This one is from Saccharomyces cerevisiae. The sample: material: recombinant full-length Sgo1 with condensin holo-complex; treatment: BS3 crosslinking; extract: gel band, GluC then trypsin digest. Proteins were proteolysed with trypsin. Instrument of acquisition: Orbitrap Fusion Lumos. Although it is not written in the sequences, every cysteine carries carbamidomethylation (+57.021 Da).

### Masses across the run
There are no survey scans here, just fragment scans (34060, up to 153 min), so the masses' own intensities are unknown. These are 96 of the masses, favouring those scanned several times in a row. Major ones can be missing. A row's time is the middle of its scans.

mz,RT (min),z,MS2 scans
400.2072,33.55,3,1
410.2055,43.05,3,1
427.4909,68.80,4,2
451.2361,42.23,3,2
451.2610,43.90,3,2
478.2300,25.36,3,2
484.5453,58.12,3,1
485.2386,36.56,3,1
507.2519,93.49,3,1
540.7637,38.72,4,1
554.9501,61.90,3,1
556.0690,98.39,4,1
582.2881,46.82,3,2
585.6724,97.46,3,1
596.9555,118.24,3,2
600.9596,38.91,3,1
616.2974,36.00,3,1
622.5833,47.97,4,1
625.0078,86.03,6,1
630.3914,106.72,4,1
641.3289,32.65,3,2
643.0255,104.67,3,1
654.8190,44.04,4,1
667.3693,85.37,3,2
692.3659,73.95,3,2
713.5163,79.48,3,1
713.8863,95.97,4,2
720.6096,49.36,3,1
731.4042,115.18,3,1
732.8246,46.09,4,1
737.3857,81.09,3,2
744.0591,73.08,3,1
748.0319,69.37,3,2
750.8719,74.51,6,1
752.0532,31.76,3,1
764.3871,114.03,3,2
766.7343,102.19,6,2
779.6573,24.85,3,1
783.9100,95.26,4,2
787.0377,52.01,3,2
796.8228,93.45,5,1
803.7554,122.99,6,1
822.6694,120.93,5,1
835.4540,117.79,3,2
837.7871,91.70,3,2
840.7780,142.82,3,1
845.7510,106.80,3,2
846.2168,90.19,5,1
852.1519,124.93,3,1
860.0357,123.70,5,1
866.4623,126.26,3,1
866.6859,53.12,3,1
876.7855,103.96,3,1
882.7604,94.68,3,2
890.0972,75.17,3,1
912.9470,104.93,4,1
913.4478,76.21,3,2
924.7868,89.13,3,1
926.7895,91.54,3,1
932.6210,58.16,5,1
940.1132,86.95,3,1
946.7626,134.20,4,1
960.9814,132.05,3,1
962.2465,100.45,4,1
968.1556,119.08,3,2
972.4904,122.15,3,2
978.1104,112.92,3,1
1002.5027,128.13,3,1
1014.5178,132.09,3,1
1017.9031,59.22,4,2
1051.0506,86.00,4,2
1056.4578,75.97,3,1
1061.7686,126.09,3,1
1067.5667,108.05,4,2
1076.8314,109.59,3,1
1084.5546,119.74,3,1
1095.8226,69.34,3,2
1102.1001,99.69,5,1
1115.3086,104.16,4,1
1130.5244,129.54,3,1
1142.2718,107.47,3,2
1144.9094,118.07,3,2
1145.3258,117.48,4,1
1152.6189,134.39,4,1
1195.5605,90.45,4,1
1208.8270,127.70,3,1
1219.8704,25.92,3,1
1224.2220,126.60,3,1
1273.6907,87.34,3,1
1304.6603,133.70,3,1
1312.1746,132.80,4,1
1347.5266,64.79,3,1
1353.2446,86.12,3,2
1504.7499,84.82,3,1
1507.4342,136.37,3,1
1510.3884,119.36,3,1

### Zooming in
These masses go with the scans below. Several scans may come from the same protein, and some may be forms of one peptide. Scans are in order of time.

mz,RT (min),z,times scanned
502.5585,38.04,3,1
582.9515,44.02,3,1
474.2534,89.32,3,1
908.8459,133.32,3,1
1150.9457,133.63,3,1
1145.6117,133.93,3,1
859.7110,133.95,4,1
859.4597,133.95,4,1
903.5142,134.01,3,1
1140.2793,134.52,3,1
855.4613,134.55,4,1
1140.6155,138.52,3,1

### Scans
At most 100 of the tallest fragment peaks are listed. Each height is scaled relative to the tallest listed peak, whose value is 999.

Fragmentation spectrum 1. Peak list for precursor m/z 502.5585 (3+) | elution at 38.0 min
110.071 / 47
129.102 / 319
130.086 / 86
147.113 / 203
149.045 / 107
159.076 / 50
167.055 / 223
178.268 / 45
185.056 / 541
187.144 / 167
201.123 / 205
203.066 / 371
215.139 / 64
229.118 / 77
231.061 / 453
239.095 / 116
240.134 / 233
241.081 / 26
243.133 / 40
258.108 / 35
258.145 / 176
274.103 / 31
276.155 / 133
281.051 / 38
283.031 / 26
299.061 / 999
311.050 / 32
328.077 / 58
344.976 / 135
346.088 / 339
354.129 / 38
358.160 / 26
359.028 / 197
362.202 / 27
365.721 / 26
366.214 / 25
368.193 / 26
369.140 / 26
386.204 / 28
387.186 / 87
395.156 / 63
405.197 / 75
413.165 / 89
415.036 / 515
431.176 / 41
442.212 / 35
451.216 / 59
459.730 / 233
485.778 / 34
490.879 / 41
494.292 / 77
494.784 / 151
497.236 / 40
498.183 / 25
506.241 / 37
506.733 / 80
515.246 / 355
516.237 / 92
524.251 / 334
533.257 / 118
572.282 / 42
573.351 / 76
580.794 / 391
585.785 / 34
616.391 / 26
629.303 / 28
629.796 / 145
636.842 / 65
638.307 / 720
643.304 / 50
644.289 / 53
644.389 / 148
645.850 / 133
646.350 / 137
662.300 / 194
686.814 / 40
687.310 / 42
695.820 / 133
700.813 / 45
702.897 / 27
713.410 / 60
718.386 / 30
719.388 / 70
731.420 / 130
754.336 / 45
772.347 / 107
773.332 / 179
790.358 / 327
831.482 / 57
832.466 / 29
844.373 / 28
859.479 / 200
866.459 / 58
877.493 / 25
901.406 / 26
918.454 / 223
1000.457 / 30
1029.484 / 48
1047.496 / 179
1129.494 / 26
Candidate peptides:
1) DDDIEKQEQEEK, probability 99%
Annotation:
  638.31 y10++
  231.06 b2
  580.79 y9++
  203.07 a2
  515.25 y4-H2O
  346.09 b3
  524.25 y8++
  790.36 y6
  129.10 y1-H2O
  459.73 y7++
  918.45 y7
  201.12 internal-DI-CO
  147.11 y1
  662.30 y5
  1047.50 y8
  773.33 y6-NH3
  258.15 y2-H2O
  629.80 y10-NH3++
  695.82 y11++
  276.16 y2
  533.26 y4
  772.35 y6-H2O
  387.19 y3-H2O
  130.09 y1-NH3
  229.12 internal-DI
  405.20 y3
  215.14 internal-IE-CO
  451.22 y7-NH3++
  328.08 b3-H2O
  644.29 y5-H2O
  1029.48 y8-H2O
  572.28 y9-NH3++
  687.31 y11-NH3++
  243.13 internal-IE
  686.81 y11-H2O++
  258.11 internal-QE
  629.30 y10-H2O++
  844.37 b7
  386.20 internal-EKQ
  368.19 internal-EKQ-H2O
  358.16 internal-DIE

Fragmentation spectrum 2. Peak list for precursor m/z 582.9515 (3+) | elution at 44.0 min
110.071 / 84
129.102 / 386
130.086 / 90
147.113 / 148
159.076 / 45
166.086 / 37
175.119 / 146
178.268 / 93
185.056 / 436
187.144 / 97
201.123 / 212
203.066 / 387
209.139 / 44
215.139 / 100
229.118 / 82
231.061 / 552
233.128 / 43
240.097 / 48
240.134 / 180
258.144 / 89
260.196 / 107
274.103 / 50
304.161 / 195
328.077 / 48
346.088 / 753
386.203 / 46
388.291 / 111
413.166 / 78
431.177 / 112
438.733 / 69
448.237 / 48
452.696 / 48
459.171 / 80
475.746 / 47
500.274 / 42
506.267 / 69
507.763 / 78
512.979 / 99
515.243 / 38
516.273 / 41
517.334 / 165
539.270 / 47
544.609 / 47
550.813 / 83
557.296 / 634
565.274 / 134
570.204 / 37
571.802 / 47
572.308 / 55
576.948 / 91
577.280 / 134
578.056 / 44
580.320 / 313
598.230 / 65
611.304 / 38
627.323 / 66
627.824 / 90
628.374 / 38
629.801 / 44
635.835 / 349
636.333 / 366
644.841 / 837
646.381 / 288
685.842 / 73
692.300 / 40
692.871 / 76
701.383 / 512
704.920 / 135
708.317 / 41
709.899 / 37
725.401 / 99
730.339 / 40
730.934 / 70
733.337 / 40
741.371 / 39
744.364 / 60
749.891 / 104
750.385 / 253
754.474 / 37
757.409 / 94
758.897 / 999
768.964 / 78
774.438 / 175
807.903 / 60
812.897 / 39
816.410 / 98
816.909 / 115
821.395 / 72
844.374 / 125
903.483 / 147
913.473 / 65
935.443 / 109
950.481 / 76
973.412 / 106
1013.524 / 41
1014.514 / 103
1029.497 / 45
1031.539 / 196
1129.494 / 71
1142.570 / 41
Relative to scan 1, the neutral mass is about 241.18 Da heavier. The peaks in common include scan 1's b2, b3, b7 and y1. Moved by the same mass: scan 1's y2 to 517.33 (y4 here), y3 to 646.38 (y5 here), y4 to 774.44 (y6 here), y5 to 903.48 (y7 here), y6 to 1031.54 (y8 here).
Candidate peptides:
1) DDDIEKQEQEEKIK, probability 99%
Annotation:
  758.90 y12++
  644.84 y10++
  346.09 b3
  231.06 b2
  701.38 y11++
  203.07 a2
  129.10 y1-H2O
  636.33 y10-NH3++
  635.84 y10-H2O++
  580.32 y9++
  646.38 y5
  750.39 y12-NH3++
  201.12 internal-DI-CO
  1031.54 y8
  240.13 internal-EK-H2O
  774.44 y6
  517.33 y4
  147.11 y1
  903.48 y7
  577.28 prec-NH3+++
  844.37 b7
  816.91 y13++ iso1
  431.18 a4
  388.29 y3
  260.20 y2
  973.41 b8
  749.89 y12-H2O++
  1014.51 y8-NH3
  816.41 y13++
  757.41 y6-NH3
  576.95 prec-H2O+++
  130.09 y1-NH3
  258.14 internal-EK
  229.12 internal-DI
  459.17 b4
  507.76 y8-NH3++
  692.87 y11-NH3++
  506.27 y12+++
  807.90 y13-NH3++
  572.31 y9-NH3++ iso1
  328.08 b3-H2O
  544.61 y13+++
  571.80 y9-NH3++
  386.20 internal-EKQ
  500.27 internal-EEKI
  516.27 y8++
  1013.52 y8-H2O
  515.24 internal-EKQE
  570.20 b5-H2O

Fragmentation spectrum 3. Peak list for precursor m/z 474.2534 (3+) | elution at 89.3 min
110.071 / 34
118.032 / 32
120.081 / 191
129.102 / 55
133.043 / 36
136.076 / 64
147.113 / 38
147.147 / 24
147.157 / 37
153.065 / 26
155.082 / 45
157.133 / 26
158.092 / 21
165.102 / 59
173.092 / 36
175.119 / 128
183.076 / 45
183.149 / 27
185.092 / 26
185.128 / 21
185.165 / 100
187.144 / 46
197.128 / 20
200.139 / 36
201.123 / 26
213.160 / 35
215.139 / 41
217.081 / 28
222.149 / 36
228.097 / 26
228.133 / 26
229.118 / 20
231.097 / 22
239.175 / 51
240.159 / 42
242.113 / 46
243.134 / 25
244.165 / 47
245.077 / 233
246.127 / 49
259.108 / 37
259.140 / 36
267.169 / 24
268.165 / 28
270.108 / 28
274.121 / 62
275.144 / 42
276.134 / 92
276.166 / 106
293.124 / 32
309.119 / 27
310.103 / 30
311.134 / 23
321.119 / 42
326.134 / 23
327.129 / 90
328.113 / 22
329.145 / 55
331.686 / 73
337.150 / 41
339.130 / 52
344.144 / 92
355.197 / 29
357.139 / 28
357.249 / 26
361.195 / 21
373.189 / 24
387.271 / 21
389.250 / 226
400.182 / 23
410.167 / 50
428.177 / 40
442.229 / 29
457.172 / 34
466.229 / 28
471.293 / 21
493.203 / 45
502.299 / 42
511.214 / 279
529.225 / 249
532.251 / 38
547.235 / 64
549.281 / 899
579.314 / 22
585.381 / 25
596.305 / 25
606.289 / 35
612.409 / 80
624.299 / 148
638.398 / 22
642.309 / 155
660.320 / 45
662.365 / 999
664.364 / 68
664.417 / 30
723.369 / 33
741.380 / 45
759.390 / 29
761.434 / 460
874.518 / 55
Candidate peptides:
1) EASSATIVLCLTR, probability 99%
Annotation:
  662.37 y5
  549.28 y4
  761.43 y6
  529.23 b6-H2O
  389.25 y3
  642.31 b7-H2O
  175.12 y1
  276.17 y2
  185.17 internal-IV-CO
  331.69 y5++
  547.24 b6
  274.12 internal-LC
  874.52 y7
  246.13 internal-LC-CO
  187.14 internal-TI-CO
  741.38 b8-H2O
  660.32 b7
  183.08 b2-H2O
  275.14 y4++
  215.14 internal-TI
  428.18 b5-H2O
  532.25 y4-NH3
  173.09 a2
  259.14 y2-NH3
  133.04 imm. C(cam)
  213.16 internal-IV
  759.39 b8
  357.14 b4-H2O
  270.11 b3-H2O
  373.19 internal-VLC
  158.09 y1-NH3
  197.13 internal-TI-H2O

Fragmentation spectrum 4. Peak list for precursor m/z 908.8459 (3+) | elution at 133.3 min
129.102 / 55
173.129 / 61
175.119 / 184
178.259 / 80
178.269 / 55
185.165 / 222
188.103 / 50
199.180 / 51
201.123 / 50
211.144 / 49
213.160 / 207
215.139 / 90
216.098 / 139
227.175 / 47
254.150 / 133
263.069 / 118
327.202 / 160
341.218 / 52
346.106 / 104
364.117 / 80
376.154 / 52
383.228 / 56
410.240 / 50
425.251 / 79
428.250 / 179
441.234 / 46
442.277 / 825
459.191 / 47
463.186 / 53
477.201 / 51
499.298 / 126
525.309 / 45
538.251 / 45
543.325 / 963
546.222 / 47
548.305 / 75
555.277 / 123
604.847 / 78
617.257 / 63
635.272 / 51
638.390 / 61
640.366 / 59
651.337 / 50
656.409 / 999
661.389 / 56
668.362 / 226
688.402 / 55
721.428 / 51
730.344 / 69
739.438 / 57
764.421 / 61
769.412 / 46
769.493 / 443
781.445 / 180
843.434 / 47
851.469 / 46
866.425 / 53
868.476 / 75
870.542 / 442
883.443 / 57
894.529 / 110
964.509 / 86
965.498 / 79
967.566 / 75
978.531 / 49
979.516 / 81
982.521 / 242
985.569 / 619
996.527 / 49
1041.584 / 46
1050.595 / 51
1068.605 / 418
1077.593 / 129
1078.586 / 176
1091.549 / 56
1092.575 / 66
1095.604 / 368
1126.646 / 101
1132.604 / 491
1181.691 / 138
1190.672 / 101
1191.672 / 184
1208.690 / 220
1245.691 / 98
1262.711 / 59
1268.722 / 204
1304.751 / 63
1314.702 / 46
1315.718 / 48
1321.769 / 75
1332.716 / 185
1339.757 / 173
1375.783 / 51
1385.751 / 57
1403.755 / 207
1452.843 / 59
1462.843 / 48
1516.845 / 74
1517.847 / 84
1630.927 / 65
Candidate peptides:
1) LVNTPLTENILIASLM[Oxidation]DTLITPAVR, probability 99%
Annotation:
  656.41 y6
  543.33 y5
  442.28 y4
  985.57 y9
  1132.60 y10
  769.49 y7
  870.54 y8
  1068.61 y10-CH4SO
  1095.60 b10
  982.52 b9
  668.36 internal-PLTENI
  185.17 a2
  1208.69 b11
  213.16 b2
  1403.76 y13
  1268.72 y12-CH4SO
  1332.72 y12
  175.12 y1
  1191.67 b11-NH3
  428.25 b4
  1078.59 b10-NH3
  1339.76 y13-CH4SO
  327.20 b3
  216.10 internal-NT
  1181.69 y11-CH4SO
  1077.59 b10-H2O
  555.28 internal-PLTEN
  263.07 internal-M[Oxidation]D
  346.11 internal-M[Oxidation]DT-H2O
  1190.67 b11-H2O
  1245.69 y11
  215.14 internal-LT
  964.51 b9-H2O
  1517.85 y14 iso1
  364.12 internal-M[Oxidation]DT
  425.25 y4-NH3
  965.50 b9-NH3
  1321.77 b12
  967.57 y9-H2O
  868.48 b8
  1516.85 y14
  1304.75 b12-NH3
  173.13 internal-SL-CO
  638.39 b6
  1452.84 y14-CH4SO
  1385.75 y13-H2O
  739.44 b7
  383.23 internal-ITPA
  463.19 internal-SLM[Oxidation]D
  341.22 internal-NIL
  376.15 internal-LM[Oxidation]D
  199.18 internal-IL-CO
  477.20 internal-LM[Oxidation]DT
  1375.78 b13-NH3
  721.43 b7-H2O
  410.24 b4-H2O
  188.10 internal-NT-CO
  201.12 internal-SL
  211.14 internal-PL
  227.18 internal-IL
  1314.70 y12-H2O
  441.23 internal-PLTE
  525.31 b5

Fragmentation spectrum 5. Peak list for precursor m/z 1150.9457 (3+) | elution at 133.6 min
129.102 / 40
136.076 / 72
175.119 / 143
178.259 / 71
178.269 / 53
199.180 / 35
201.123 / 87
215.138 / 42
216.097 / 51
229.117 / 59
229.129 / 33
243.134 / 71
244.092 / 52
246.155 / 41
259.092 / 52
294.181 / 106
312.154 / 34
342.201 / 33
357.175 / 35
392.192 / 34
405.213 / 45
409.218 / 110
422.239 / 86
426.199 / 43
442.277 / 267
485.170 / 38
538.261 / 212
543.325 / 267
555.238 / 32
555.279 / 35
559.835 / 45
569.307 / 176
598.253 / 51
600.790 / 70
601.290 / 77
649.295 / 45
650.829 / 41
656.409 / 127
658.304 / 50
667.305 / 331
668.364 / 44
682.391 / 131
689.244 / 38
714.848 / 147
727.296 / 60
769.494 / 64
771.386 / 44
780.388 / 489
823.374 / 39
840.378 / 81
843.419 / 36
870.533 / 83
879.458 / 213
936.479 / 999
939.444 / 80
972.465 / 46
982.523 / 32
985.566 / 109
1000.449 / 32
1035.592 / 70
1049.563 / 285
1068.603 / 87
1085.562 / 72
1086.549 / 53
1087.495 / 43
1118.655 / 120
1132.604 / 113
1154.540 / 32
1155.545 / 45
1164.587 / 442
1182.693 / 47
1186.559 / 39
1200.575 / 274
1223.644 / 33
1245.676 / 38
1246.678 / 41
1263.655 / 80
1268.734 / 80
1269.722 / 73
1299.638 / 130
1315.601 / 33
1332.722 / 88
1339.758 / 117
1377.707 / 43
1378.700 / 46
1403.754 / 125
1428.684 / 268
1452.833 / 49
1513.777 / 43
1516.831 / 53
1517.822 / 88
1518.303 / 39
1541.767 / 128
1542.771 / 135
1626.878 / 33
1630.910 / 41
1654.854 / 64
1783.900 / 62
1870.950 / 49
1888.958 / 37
Against scan 4, this peptide measures about 726.30 Da heavier. Shared peaks include scan 4's y7, y8, y9, y10, y11, y12, y13 and y14. Moved by the same mass: scan 4's b2 to 939.44 (b8 here), b4 to 1154.54 (b10 here).
Candidate peptides:
1) SSYM[Oxidation]LELVNTPLTENILIASLM[Oxidation]DTLITPAVR, probability 98%
Annotation:
  442.28 y4
  543.33 y5
  175.12 y1
  656.41 y6
  1403.75 y13
  1339.76 y13-CH4SO
  1132.60 y10
  985.57 y9
  1517.82 y14 iso1
  1332.72 y12
  1068.60 y10-CH4SO
  870.53 y8
  840.38 b7
  939.44 b8
  136.08 imm. Y
  769.49 y7
  727.30 b6
  1516.83 y14
  598.25 b5
  1452.83 y14-CH4SO
  1155.55 b10 iso1
  1246.68 y11 iso1
  1245.68 y11
  485.17 b4
  1154.54 b10

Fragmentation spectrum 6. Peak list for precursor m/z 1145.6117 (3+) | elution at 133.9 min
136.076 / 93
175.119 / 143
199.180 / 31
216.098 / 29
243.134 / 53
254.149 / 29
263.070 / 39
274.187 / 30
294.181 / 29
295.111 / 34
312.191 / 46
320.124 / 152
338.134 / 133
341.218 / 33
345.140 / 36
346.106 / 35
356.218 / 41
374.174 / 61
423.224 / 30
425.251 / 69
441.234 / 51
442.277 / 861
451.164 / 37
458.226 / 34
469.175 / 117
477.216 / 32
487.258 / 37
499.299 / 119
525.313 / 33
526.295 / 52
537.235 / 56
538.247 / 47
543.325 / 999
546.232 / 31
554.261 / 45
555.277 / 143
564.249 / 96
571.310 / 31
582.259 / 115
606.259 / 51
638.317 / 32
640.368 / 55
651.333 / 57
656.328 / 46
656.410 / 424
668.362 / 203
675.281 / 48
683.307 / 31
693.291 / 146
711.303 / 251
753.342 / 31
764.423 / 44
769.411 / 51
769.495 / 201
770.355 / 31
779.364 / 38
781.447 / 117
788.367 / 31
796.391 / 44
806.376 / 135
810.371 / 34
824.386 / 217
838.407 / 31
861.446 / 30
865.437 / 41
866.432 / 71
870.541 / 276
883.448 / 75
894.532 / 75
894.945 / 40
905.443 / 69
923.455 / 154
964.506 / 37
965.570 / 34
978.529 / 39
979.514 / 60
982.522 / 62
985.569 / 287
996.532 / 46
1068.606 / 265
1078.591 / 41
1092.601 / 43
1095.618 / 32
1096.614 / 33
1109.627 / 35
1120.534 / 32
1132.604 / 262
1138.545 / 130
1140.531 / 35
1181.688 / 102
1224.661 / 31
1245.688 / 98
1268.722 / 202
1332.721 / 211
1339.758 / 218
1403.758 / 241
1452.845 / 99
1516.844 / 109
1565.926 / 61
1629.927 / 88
Relative to scan 5, this peptide measures about 16.00 Da lighter. The peaks in common include that scan's y7, y8, y9, y10, y11, y12, y13 and y14. Shifted by that mass: that scan's b4 to 469.18, b5 to 582.26, b6 to 711.30, b7 to 824.39, b8 to 923.46.
Candidate peptides:
1) SSYMLELVNTPLTENILIASLM[Oxidation]DTLITPAVR, probability 99%
Annotation:
  543.33 y5
  442.28 y4
  656.41 y6
  985.57 y9
  870.54 y8
  1068.61 y10-CH4SO
  1132.60 y10
  711.30 b6
  1403.76 y13
  1339.76 y13-CH4SO
  824.39 b7
  1332.72 y12
  668.36 internal-PLTENI
  1268.72 y12-CH4SO
  769.50 y7
  923.46 b8
  320.12 b3-H2O
  693.29 b6-H2O
  175.12 y1
  555.28 internal-PLTEN
  806.38 b7-H2O
  338.13 b3
  1138.55 b10
  469.18 b4
  582.26 b5
  1516.84 y14
  1181.69 y11-CH4SO
  1452.85 y14-CH4SO
  1245.69 y11
  564.25 b5-H2O
  136.08 imm. Y
  1629.93 y15
  905.44 b8-H2O
  425.25 y4-NH3
  1565.93 y15-CH4SO
  374.17 internal-MLE
  537.24 internal-YMLE
  243.13 internal-LE
  526.30 y5-NH3
  441.23 internal-PLTE
  312.19 internal-TPL
  554.26 a5
  796.39 a7
  356.22 internal-LEL
  263.07 internal-M[Oxidation]D
  451.16 b4-H2O
  487.26 internal-MLEL
  345.14 internal-TEN
  295.11 internal-YM
  458.23 internal-LTEN
  341.22 internal-NIL
  525.31 y5-H2O
  1120.53 b10-H2O
  683.31 a6
  274.19 y2
  216.10 internal-NT
  294.18 internal-TPL-H2O

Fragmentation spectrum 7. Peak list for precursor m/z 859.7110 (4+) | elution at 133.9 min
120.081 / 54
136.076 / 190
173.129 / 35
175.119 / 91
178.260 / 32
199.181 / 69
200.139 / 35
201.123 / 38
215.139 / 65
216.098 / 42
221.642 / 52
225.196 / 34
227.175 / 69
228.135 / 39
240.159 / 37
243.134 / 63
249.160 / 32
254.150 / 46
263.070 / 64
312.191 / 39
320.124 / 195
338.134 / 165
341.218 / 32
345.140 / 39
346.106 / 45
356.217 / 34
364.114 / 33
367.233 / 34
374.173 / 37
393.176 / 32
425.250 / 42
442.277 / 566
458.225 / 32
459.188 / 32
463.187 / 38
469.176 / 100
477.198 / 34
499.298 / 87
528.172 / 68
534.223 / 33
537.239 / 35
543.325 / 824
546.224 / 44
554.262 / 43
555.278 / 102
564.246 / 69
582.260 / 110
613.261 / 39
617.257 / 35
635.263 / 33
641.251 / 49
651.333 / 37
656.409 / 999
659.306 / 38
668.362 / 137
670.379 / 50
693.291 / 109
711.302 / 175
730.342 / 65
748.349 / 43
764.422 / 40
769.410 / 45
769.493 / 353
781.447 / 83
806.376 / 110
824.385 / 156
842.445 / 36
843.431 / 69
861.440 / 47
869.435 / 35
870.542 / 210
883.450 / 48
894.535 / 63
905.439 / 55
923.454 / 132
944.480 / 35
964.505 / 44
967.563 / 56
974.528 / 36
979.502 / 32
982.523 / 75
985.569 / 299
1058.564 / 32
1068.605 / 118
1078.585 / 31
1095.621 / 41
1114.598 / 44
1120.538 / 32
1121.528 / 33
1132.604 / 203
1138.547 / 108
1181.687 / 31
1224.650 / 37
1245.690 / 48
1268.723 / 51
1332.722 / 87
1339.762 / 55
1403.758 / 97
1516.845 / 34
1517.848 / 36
Candidate peptides:
1) SSYMLELVNTPLTENILIASLM[Oxidation]DTLITPAVR at M+1, probability 98%
Annotation:
  656.41 y6
  543.33 y5
  442.28 y4
  769.49 y7
  985.57 y9
  870.54 y8
  1132.60 y10
  320.12 b3-H2O
  136.08 imm. Y
  711.30 b6
  338.13 b3
  824.39 b7
  668.36 internal-PLTENI
  923.45 b8
  1068.61 y10-CH4SO
  582.26 b5
  806.38 b7-H2O
  693.29 b6-H2O
  1138.55 b10
  555.28 internal-PLTEN
  469.18 b4
  1403.76 y13
  175.12 y1
  1332.72 y12
  199.18 internal-IL-CO
  564.25 b5-H2O
  227.18 internal-IL
  215.14 internal-LT
  263.07 internal-M[Oxidation]D
  243.13 internal-LE
  967.56 y9-H2O
  1339.76 y13-CH4SO
  905.44 b8-H2O
  221.64 y4++
  1268.72 y12-CH4SO
  1245.69 y11
  1114.60 y10-H2O
  554.26 a5
  216.10 internal-NT
  425.25 y4-NH3
  228.14 internal-NI
  345.14 internal-TEN
  312.19 internal-TPL
  463.19 internal-SLM[Oxidation]D
  201.12 internal-SL
  374.17 internal-MLE
  1517.85 y14 iso1
  173.13 internal-SL-CO
  537.24 internal-YMLE
  200.14 internal-NI-CO
  356.22 internal-LEL
  1516.85 y14
  1121.53 b10-NH3
  1120.54 b10-H2O
  458.23 internal-LTEN
  341.22 internal-NIL
  1181.69 y11-CH4SO

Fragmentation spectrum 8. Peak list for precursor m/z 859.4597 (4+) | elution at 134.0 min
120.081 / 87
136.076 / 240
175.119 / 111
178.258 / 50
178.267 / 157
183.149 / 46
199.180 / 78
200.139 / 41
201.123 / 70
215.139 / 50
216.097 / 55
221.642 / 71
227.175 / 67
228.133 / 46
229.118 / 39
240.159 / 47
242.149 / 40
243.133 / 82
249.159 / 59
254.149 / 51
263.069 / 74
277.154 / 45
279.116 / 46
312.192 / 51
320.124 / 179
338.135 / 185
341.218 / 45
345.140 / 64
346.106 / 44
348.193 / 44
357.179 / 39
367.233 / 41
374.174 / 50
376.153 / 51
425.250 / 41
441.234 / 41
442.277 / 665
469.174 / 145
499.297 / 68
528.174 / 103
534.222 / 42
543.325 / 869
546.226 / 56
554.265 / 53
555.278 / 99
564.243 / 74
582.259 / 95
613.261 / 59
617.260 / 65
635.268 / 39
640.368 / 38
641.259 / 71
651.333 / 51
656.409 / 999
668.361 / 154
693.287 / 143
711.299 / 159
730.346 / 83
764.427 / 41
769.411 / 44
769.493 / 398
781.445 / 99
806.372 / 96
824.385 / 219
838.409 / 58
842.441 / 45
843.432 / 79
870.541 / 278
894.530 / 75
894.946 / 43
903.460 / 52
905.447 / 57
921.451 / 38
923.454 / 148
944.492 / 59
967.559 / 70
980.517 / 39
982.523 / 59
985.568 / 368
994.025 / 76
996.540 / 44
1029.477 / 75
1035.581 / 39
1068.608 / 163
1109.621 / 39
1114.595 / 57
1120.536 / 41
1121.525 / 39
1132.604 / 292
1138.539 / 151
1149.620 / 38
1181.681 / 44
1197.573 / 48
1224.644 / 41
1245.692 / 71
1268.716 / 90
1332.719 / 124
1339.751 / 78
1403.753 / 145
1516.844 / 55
The same neutral mass as scan 6, at another charge and at about the same time. The peaks in common include that scan's y7, y8, y9, y10, y11, y12, y13 and y14.
Candidate peptides:
1) SSYMLELVNTPLTENILIASLM[Oxidation]DTLITPAVR, probability 99%
Annotation:
  656.41 y6
  543.33 y5
  442.28 y4
  769.49 y7
  985.57 y9
  1132.60 y10
  870.54 y8
  136.08 imm. Y
  824.39 b7
  338.14 b3
  320.12 b3-H2O
  1068.61 y10-CH4SO
  711.30 b6
  668.36 internal-PLTENI
  1138.54 b10
  923.45 b8
  469.17 b4
  1403.75 y13
  693.29 b6-H2O
  1332.72 y12
  175.12 y1
  555.28 internal-PLTEN
  806.37 b7-H2O
  582.26 b5
  1268.72 y12-CH4SO
  243.13 internal-LE
  1339.75 y13-CH4SO
  199.18 internal-IL-CO
  263.07 internal-M[Oxidation]D
  564.24 b5-H2O
  1245.69 y11
  221.64 y4++
  967.56 y9-H2O
  201.12 internal-SL
  227.18 internal-IL
  345.14 internal-TEN
  1114.60 y10-H2O
  905.45 b8-H2O
  1516.84 y14
  216.10 internal-NT
  554.27 a5
  376.15 internal-LM[Oxidation]D
  312.19 internal-TPL
  374.17 internal-MLE
  215.14 internal-LT
  228.13 internal-NI
  341.22 internal-NIL
  1181.68 y11-CH4SO
  200.14 internal-NI-CO
  441.23 internal-PLTE
  425.25 y4-NH3
  1120.54 b10-H2O
  1121.53 b10-NH3
  357.18 internal-ENI

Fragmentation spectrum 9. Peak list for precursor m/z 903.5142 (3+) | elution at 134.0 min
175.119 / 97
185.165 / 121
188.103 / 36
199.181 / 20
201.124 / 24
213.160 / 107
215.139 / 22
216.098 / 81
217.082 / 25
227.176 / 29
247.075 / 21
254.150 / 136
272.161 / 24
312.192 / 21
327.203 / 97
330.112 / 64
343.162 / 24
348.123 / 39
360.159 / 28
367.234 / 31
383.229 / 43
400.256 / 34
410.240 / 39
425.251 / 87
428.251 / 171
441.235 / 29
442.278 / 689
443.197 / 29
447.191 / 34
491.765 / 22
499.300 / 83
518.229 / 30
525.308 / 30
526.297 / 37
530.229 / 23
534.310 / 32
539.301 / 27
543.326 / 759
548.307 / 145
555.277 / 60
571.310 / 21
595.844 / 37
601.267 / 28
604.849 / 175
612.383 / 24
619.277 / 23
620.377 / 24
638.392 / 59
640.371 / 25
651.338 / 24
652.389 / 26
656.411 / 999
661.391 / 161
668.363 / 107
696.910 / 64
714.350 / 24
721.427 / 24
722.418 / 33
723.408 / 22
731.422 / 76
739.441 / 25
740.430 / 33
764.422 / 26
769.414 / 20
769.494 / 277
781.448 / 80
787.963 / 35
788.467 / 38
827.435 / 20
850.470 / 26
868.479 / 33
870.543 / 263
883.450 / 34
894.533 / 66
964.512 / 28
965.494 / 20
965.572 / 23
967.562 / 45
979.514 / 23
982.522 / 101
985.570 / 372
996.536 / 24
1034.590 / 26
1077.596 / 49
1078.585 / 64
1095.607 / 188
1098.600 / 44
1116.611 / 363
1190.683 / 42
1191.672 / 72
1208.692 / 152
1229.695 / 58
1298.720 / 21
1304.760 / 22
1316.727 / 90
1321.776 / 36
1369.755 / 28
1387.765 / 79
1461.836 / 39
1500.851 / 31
Against scan 4, this peptide measures about 16.00 Da lighter. The peaks in common include that scan's b12, y1, y4, y5, y6, y7, y8 and y9. Shifted by that mass: scan 4's y10 to 1116.61, y11 to 1229.70, y12 to 1316.73, y13 to 1387.77, y14 to 1500.85.
Candidate peptides:
1) LVNTPLTENILIASLMDTLITPAVR, probability 99%
Annotation:
  656.41 y6
  543.33 y5
  442.28 y4
  985.57 y9
  1116.61 y10
  769.49 y7
  870.54 y8
  1095.61 b10
  428.25 b4
  1208.69 b11
  254.15 internal-IAS-H2O
  185.17 a2
  213.16 b2
  668.36 internal-PLTENI
  982.52 b9
  175.12 y1
  327.20 b3
  1316.73 y12
  425.25 y4-NH3
  216.10 internal-NT
  1387.77 y13
  1191.67 y22++
  1078.59 b10-NH3
  330.11 internal-MDT-H2O
  555.28 internal-PLTEN
  638.39 b6
  1229.70 y11
  1077.60 b10-H2O
  967.56 y9-H2O
  1098.60 y10-H2O
  383.23 internal-ITPA
  1190.68 b11-H2O
  410.24 b4-H2O
  348.12 internal-MDT
  1461.84 b14-H2O
  526.30 y5-NH3
  1321.78 b12
  188.10 internal-NT-CO
  400.26 a4
  447.19 internal-SLMD
  868.48 b8
  1500.85 y14
  525.31 b5
  441.24 internal-PLTE
  227.18 internal-IL
  1369.76 y13-H2O
  964.51 b9-H2O
  360.16 internal-LMD
  850.47 b8-H2O
  739.44 b7
  217.08 internal-DT
  620.38 b6-H2O
  201.12 internal-SL
  721.43 b7-H2O
  272.16 internal-IAS
  215.14 internal-LT
  1304.76 b12-NH3
  247.08 internal-MD
  312.19 internal-TPL
  1298.72 y12-H2O
  965.49 b9-NH3
  199.18 internal-IL-CO

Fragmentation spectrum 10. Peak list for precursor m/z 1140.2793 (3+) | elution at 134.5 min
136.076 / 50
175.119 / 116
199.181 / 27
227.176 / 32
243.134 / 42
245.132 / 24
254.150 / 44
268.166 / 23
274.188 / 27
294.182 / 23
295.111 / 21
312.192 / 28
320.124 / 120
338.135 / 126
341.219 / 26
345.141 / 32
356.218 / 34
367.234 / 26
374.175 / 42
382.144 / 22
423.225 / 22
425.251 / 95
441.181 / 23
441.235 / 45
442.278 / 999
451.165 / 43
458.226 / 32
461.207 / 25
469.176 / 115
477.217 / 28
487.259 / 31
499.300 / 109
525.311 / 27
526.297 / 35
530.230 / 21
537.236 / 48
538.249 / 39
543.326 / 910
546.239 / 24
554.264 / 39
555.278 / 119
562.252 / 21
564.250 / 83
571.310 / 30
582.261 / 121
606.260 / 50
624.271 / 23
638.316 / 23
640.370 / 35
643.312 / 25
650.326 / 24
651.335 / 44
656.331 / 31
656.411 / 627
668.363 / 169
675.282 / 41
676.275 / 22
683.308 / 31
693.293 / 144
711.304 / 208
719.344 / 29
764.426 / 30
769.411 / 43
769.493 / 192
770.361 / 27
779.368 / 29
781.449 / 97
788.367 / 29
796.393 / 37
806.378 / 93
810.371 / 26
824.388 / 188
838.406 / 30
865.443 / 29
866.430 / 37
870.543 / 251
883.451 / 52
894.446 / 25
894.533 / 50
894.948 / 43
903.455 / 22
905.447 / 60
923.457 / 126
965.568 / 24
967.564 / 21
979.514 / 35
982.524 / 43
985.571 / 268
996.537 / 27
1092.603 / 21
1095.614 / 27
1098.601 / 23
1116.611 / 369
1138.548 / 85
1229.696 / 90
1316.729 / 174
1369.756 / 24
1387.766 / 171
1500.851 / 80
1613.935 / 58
Relative to scan 8, this peptide measures about 15.99 Da lighter. The peaks in common include scan 8's b10, y1, y4, y5, y6, y7, y8 and y9. Moved by the same mass: that scan's y10 to 1116.61, y11 to 1229.70, y12 to 1316.73, y13 to 1387.77, y14 to 1500.85.
Candidate peptides:
1) SSYMLELVNTPLTENILIASLMDTLITPAVR, probability 99%
Annotation:
  442.28 y4
  543.33 y5
  656.41 y6
  1116.61 y10
  985.57 y9
  870.54 y8
  711.30 b6
  769.49 y7
  824.39 b7
  1316.73 y12
  1387.77 y13
  668.36 internal-PLTENI
  693.29 b6-H2O
  338.14 b3
  923.46 b8
  582.26 b5
  320.12 b3-H2O
  555.28 internal-PLTEN
  175.12 y1
  469.18 b4
  425.25 y4-NH3
  806.38 b7-H2O
  1229.70 y11
  1138.55 b10
  564.25 b5-H2O
  1500.85 y14
  905.45 b8-H2O
  1613.94 y15
  136.08 imm. Y
  537.24 internal-YMLE
  441.24 internal-PLTE
  451.17 b4-H2O
  374.18 internal-MLE
  243.13 internal-LE
  554.26 a5
  796.39 a7
  526.30 y5-NH3
  356.22 internal-LEL
  345.14 internal-TEN
  458.23 internal-LTEN
  227.18 internal-IL
  683.31 a6
  487.26 internal-MLEL
  312.19 internal-TPL
  274.19 y2
  199.18 internal-IL-CO
  525.31 y5-H2O
  341.22 internal-NIL
  461.21 internal-LMDT
  245.13 internal-ML
  1369.76 y13-H2O
  268.17 internal-PAV
  1098.60 y10-H2O
  294.18 internal-TPL-H2O
  441.18 a4
  382.14 internal-SYM
  967.56 y9-H2O
  295.11 internal-YM

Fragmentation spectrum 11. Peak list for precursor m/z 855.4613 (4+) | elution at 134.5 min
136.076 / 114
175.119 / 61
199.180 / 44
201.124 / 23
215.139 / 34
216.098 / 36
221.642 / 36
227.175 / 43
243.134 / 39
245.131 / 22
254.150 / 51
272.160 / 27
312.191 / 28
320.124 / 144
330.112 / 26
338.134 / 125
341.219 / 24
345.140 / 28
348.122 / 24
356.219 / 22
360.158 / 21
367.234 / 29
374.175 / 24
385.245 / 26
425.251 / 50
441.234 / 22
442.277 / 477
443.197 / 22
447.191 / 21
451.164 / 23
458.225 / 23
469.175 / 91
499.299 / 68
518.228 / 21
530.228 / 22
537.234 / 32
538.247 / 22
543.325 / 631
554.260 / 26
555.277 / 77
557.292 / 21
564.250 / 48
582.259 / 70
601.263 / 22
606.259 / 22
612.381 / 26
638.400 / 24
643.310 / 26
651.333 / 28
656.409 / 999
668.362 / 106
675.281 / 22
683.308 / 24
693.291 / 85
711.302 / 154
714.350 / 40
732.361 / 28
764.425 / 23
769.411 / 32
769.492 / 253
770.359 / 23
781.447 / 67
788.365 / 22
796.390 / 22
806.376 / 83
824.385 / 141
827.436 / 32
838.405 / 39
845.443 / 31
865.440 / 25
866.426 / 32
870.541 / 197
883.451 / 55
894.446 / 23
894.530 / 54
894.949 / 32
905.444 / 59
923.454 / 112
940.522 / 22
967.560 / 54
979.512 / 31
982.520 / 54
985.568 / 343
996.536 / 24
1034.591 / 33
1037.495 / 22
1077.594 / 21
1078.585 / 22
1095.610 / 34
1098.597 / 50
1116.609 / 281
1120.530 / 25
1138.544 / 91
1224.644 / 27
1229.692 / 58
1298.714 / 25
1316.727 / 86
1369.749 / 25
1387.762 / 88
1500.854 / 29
The same neutral mass as scan 10, in a different charge state and at about the same time. Shared peaks include scan 10's y7, y8, y9, y10, y11, y12, y13 and y14.
Candidate peptides:
1) SSYMLELVNTPLTENILIASLMDTLITPAVR, probability 99%
Annotation:
  656.41 y6
  543.33 y5
  442.28 y4
  985.57 y9
  1116.61 y10
  769.49 y7
  870.54 y8
  711.30 b6
  320.12 b3-H2O
  824.39 b7
  338.13 b3
  136.08 imm. Y
  923.45 b8
  668.36 internal-PLTENI
  469.18 b4
  1138.54 b10
  1387.76 y13
  1316.73 y12
  693.29 b6-H2O
  806.38 b7-H2O
  555.28 internal-PLTEN
  582.26 b5
  175.12 y1
  905.44 b8-H2O
  1229.69 y11
  967.56 y9-H2O
  254.15 internal-IAS-H2O
  1098.60 y10-H2O
  425.25 y4-NH3
  564.25 b5-H2O
  199.18 internal-IL-CO
  227.18 internal-IL
  243.13 internal-LE
  221.64 y4++
  216.10 internal-NT
  215.14 internal-LT
  537.23 internal-YMLE
  1500.85 y14
  345.14 internal-TEN
  312.19 internal-TPL
  272.16 internal-IAS
  330.11 internal-MDT-H2O
  554.26 a5
  385.25 internal-LIAS
  1369.75 y13-H2O
  1120.53 b10-H2O
  1298.71 y12-H2O
  638.40 y6-H2O
  683.31 a6
  374.18 internal-MLE
  348.12 internal-MDT
  341.22 internal-NIL
  201.12 internal-SL
  458.23 internal-LTEN
  451.16 b4-H2O
  356.22 internal-LEL
  796.39 a7
  1037.50 b9
  245.13 internal-ML
  441.23 internal-PLTE
  360.16 internal-LMD
  447.19 internal-SLMD

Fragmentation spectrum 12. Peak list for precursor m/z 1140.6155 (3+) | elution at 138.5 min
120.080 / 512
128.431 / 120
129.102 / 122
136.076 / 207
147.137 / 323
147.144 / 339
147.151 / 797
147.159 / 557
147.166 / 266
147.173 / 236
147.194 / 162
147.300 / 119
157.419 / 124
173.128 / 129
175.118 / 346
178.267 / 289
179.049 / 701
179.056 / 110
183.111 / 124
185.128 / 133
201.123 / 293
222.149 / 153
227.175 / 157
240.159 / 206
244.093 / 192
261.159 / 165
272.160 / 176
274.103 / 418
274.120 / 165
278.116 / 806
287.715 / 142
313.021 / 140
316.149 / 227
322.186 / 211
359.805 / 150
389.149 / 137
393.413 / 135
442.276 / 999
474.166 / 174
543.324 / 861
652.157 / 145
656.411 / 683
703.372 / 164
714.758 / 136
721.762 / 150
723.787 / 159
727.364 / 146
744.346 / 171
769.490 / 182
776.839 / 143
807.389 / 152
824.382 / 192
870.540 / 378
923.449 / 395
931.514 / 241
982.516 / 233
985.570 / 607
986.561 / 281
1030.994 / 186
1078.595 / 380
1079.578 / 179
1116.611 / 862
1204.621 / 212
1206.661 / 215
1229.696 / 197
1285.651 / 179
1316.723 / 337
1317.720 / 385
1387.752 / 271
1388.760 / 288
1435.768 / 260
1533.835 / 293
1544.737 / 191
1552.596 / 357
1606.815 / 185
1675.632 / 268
Candidate peptides:
1) SSYMLELVNTPLTENILIASLMDTLITPAVR at M+1, probability 90%
Annotation:
  442.28 y4
  1116.61 y10
  543.32 y5
  656.41 y6
  985.57 y9
  923.45 b8
  1317.72 y12 iso1
  870.54 y8
  175.12 y1
  1316.72 y12
  1388.76 y13 iso1
  1387.75 y13
  136.08 imm. Y
  1229.70 y11
  824.38 b7
  769.49 y7
  272.16 internal-IAS

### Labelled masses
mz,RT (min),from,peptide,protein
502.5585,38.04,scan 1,DDDIEKQEQEEK,YCG1
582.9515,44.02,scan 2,DDDIEKQEQEEKIK,YCG1
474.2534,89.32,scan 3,EASSATIVLCLTR,YCG1
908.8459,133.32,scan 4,LVNTPLTENILIASLM[Oxidation]DTLITPAVR,YCG1
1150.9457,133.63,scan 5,SSYM[Oxidation]LELVNTPLTENILIASLM[Oxidation]DTLITPAVR,YCG1
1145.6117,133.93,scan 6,SSYMLELVNTPLTENILIASLM[Oxidation]DTLITPAVR,YCG1
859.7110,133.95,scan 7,SSYMLELVNTPLTENILIASLM[Oxidation]DTLITPAVR at M+1,YCG1
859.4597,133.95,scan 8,SSYMLELVNTPLTENILIASLM[Oxidation]DTLITPAVR,YCG1
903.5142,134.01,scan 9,LVNTPLTENILIASLMDTLITPAVR,YCG1
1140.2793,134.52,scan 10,SSYMLELVNTPLTENILIASLMDTLITPAVR,YCG1
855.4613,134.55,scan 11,SSYMLELVNTPLTENILIASLMDTLITPAVR,YCG1
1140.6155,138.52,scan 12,SSYMLELVNTPLTENILIASLMDTLITPAVR at M+1,YCG1

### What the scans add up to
- Scans 1, 2, 3, 4, 5, 6, 7, 8, 9, 10, 11 and 12: 5 peptides of Condensin complex subunit 3 (YCG1, Q06680). These scans cover residues 491-504 and 569-612 of its 1035 residues.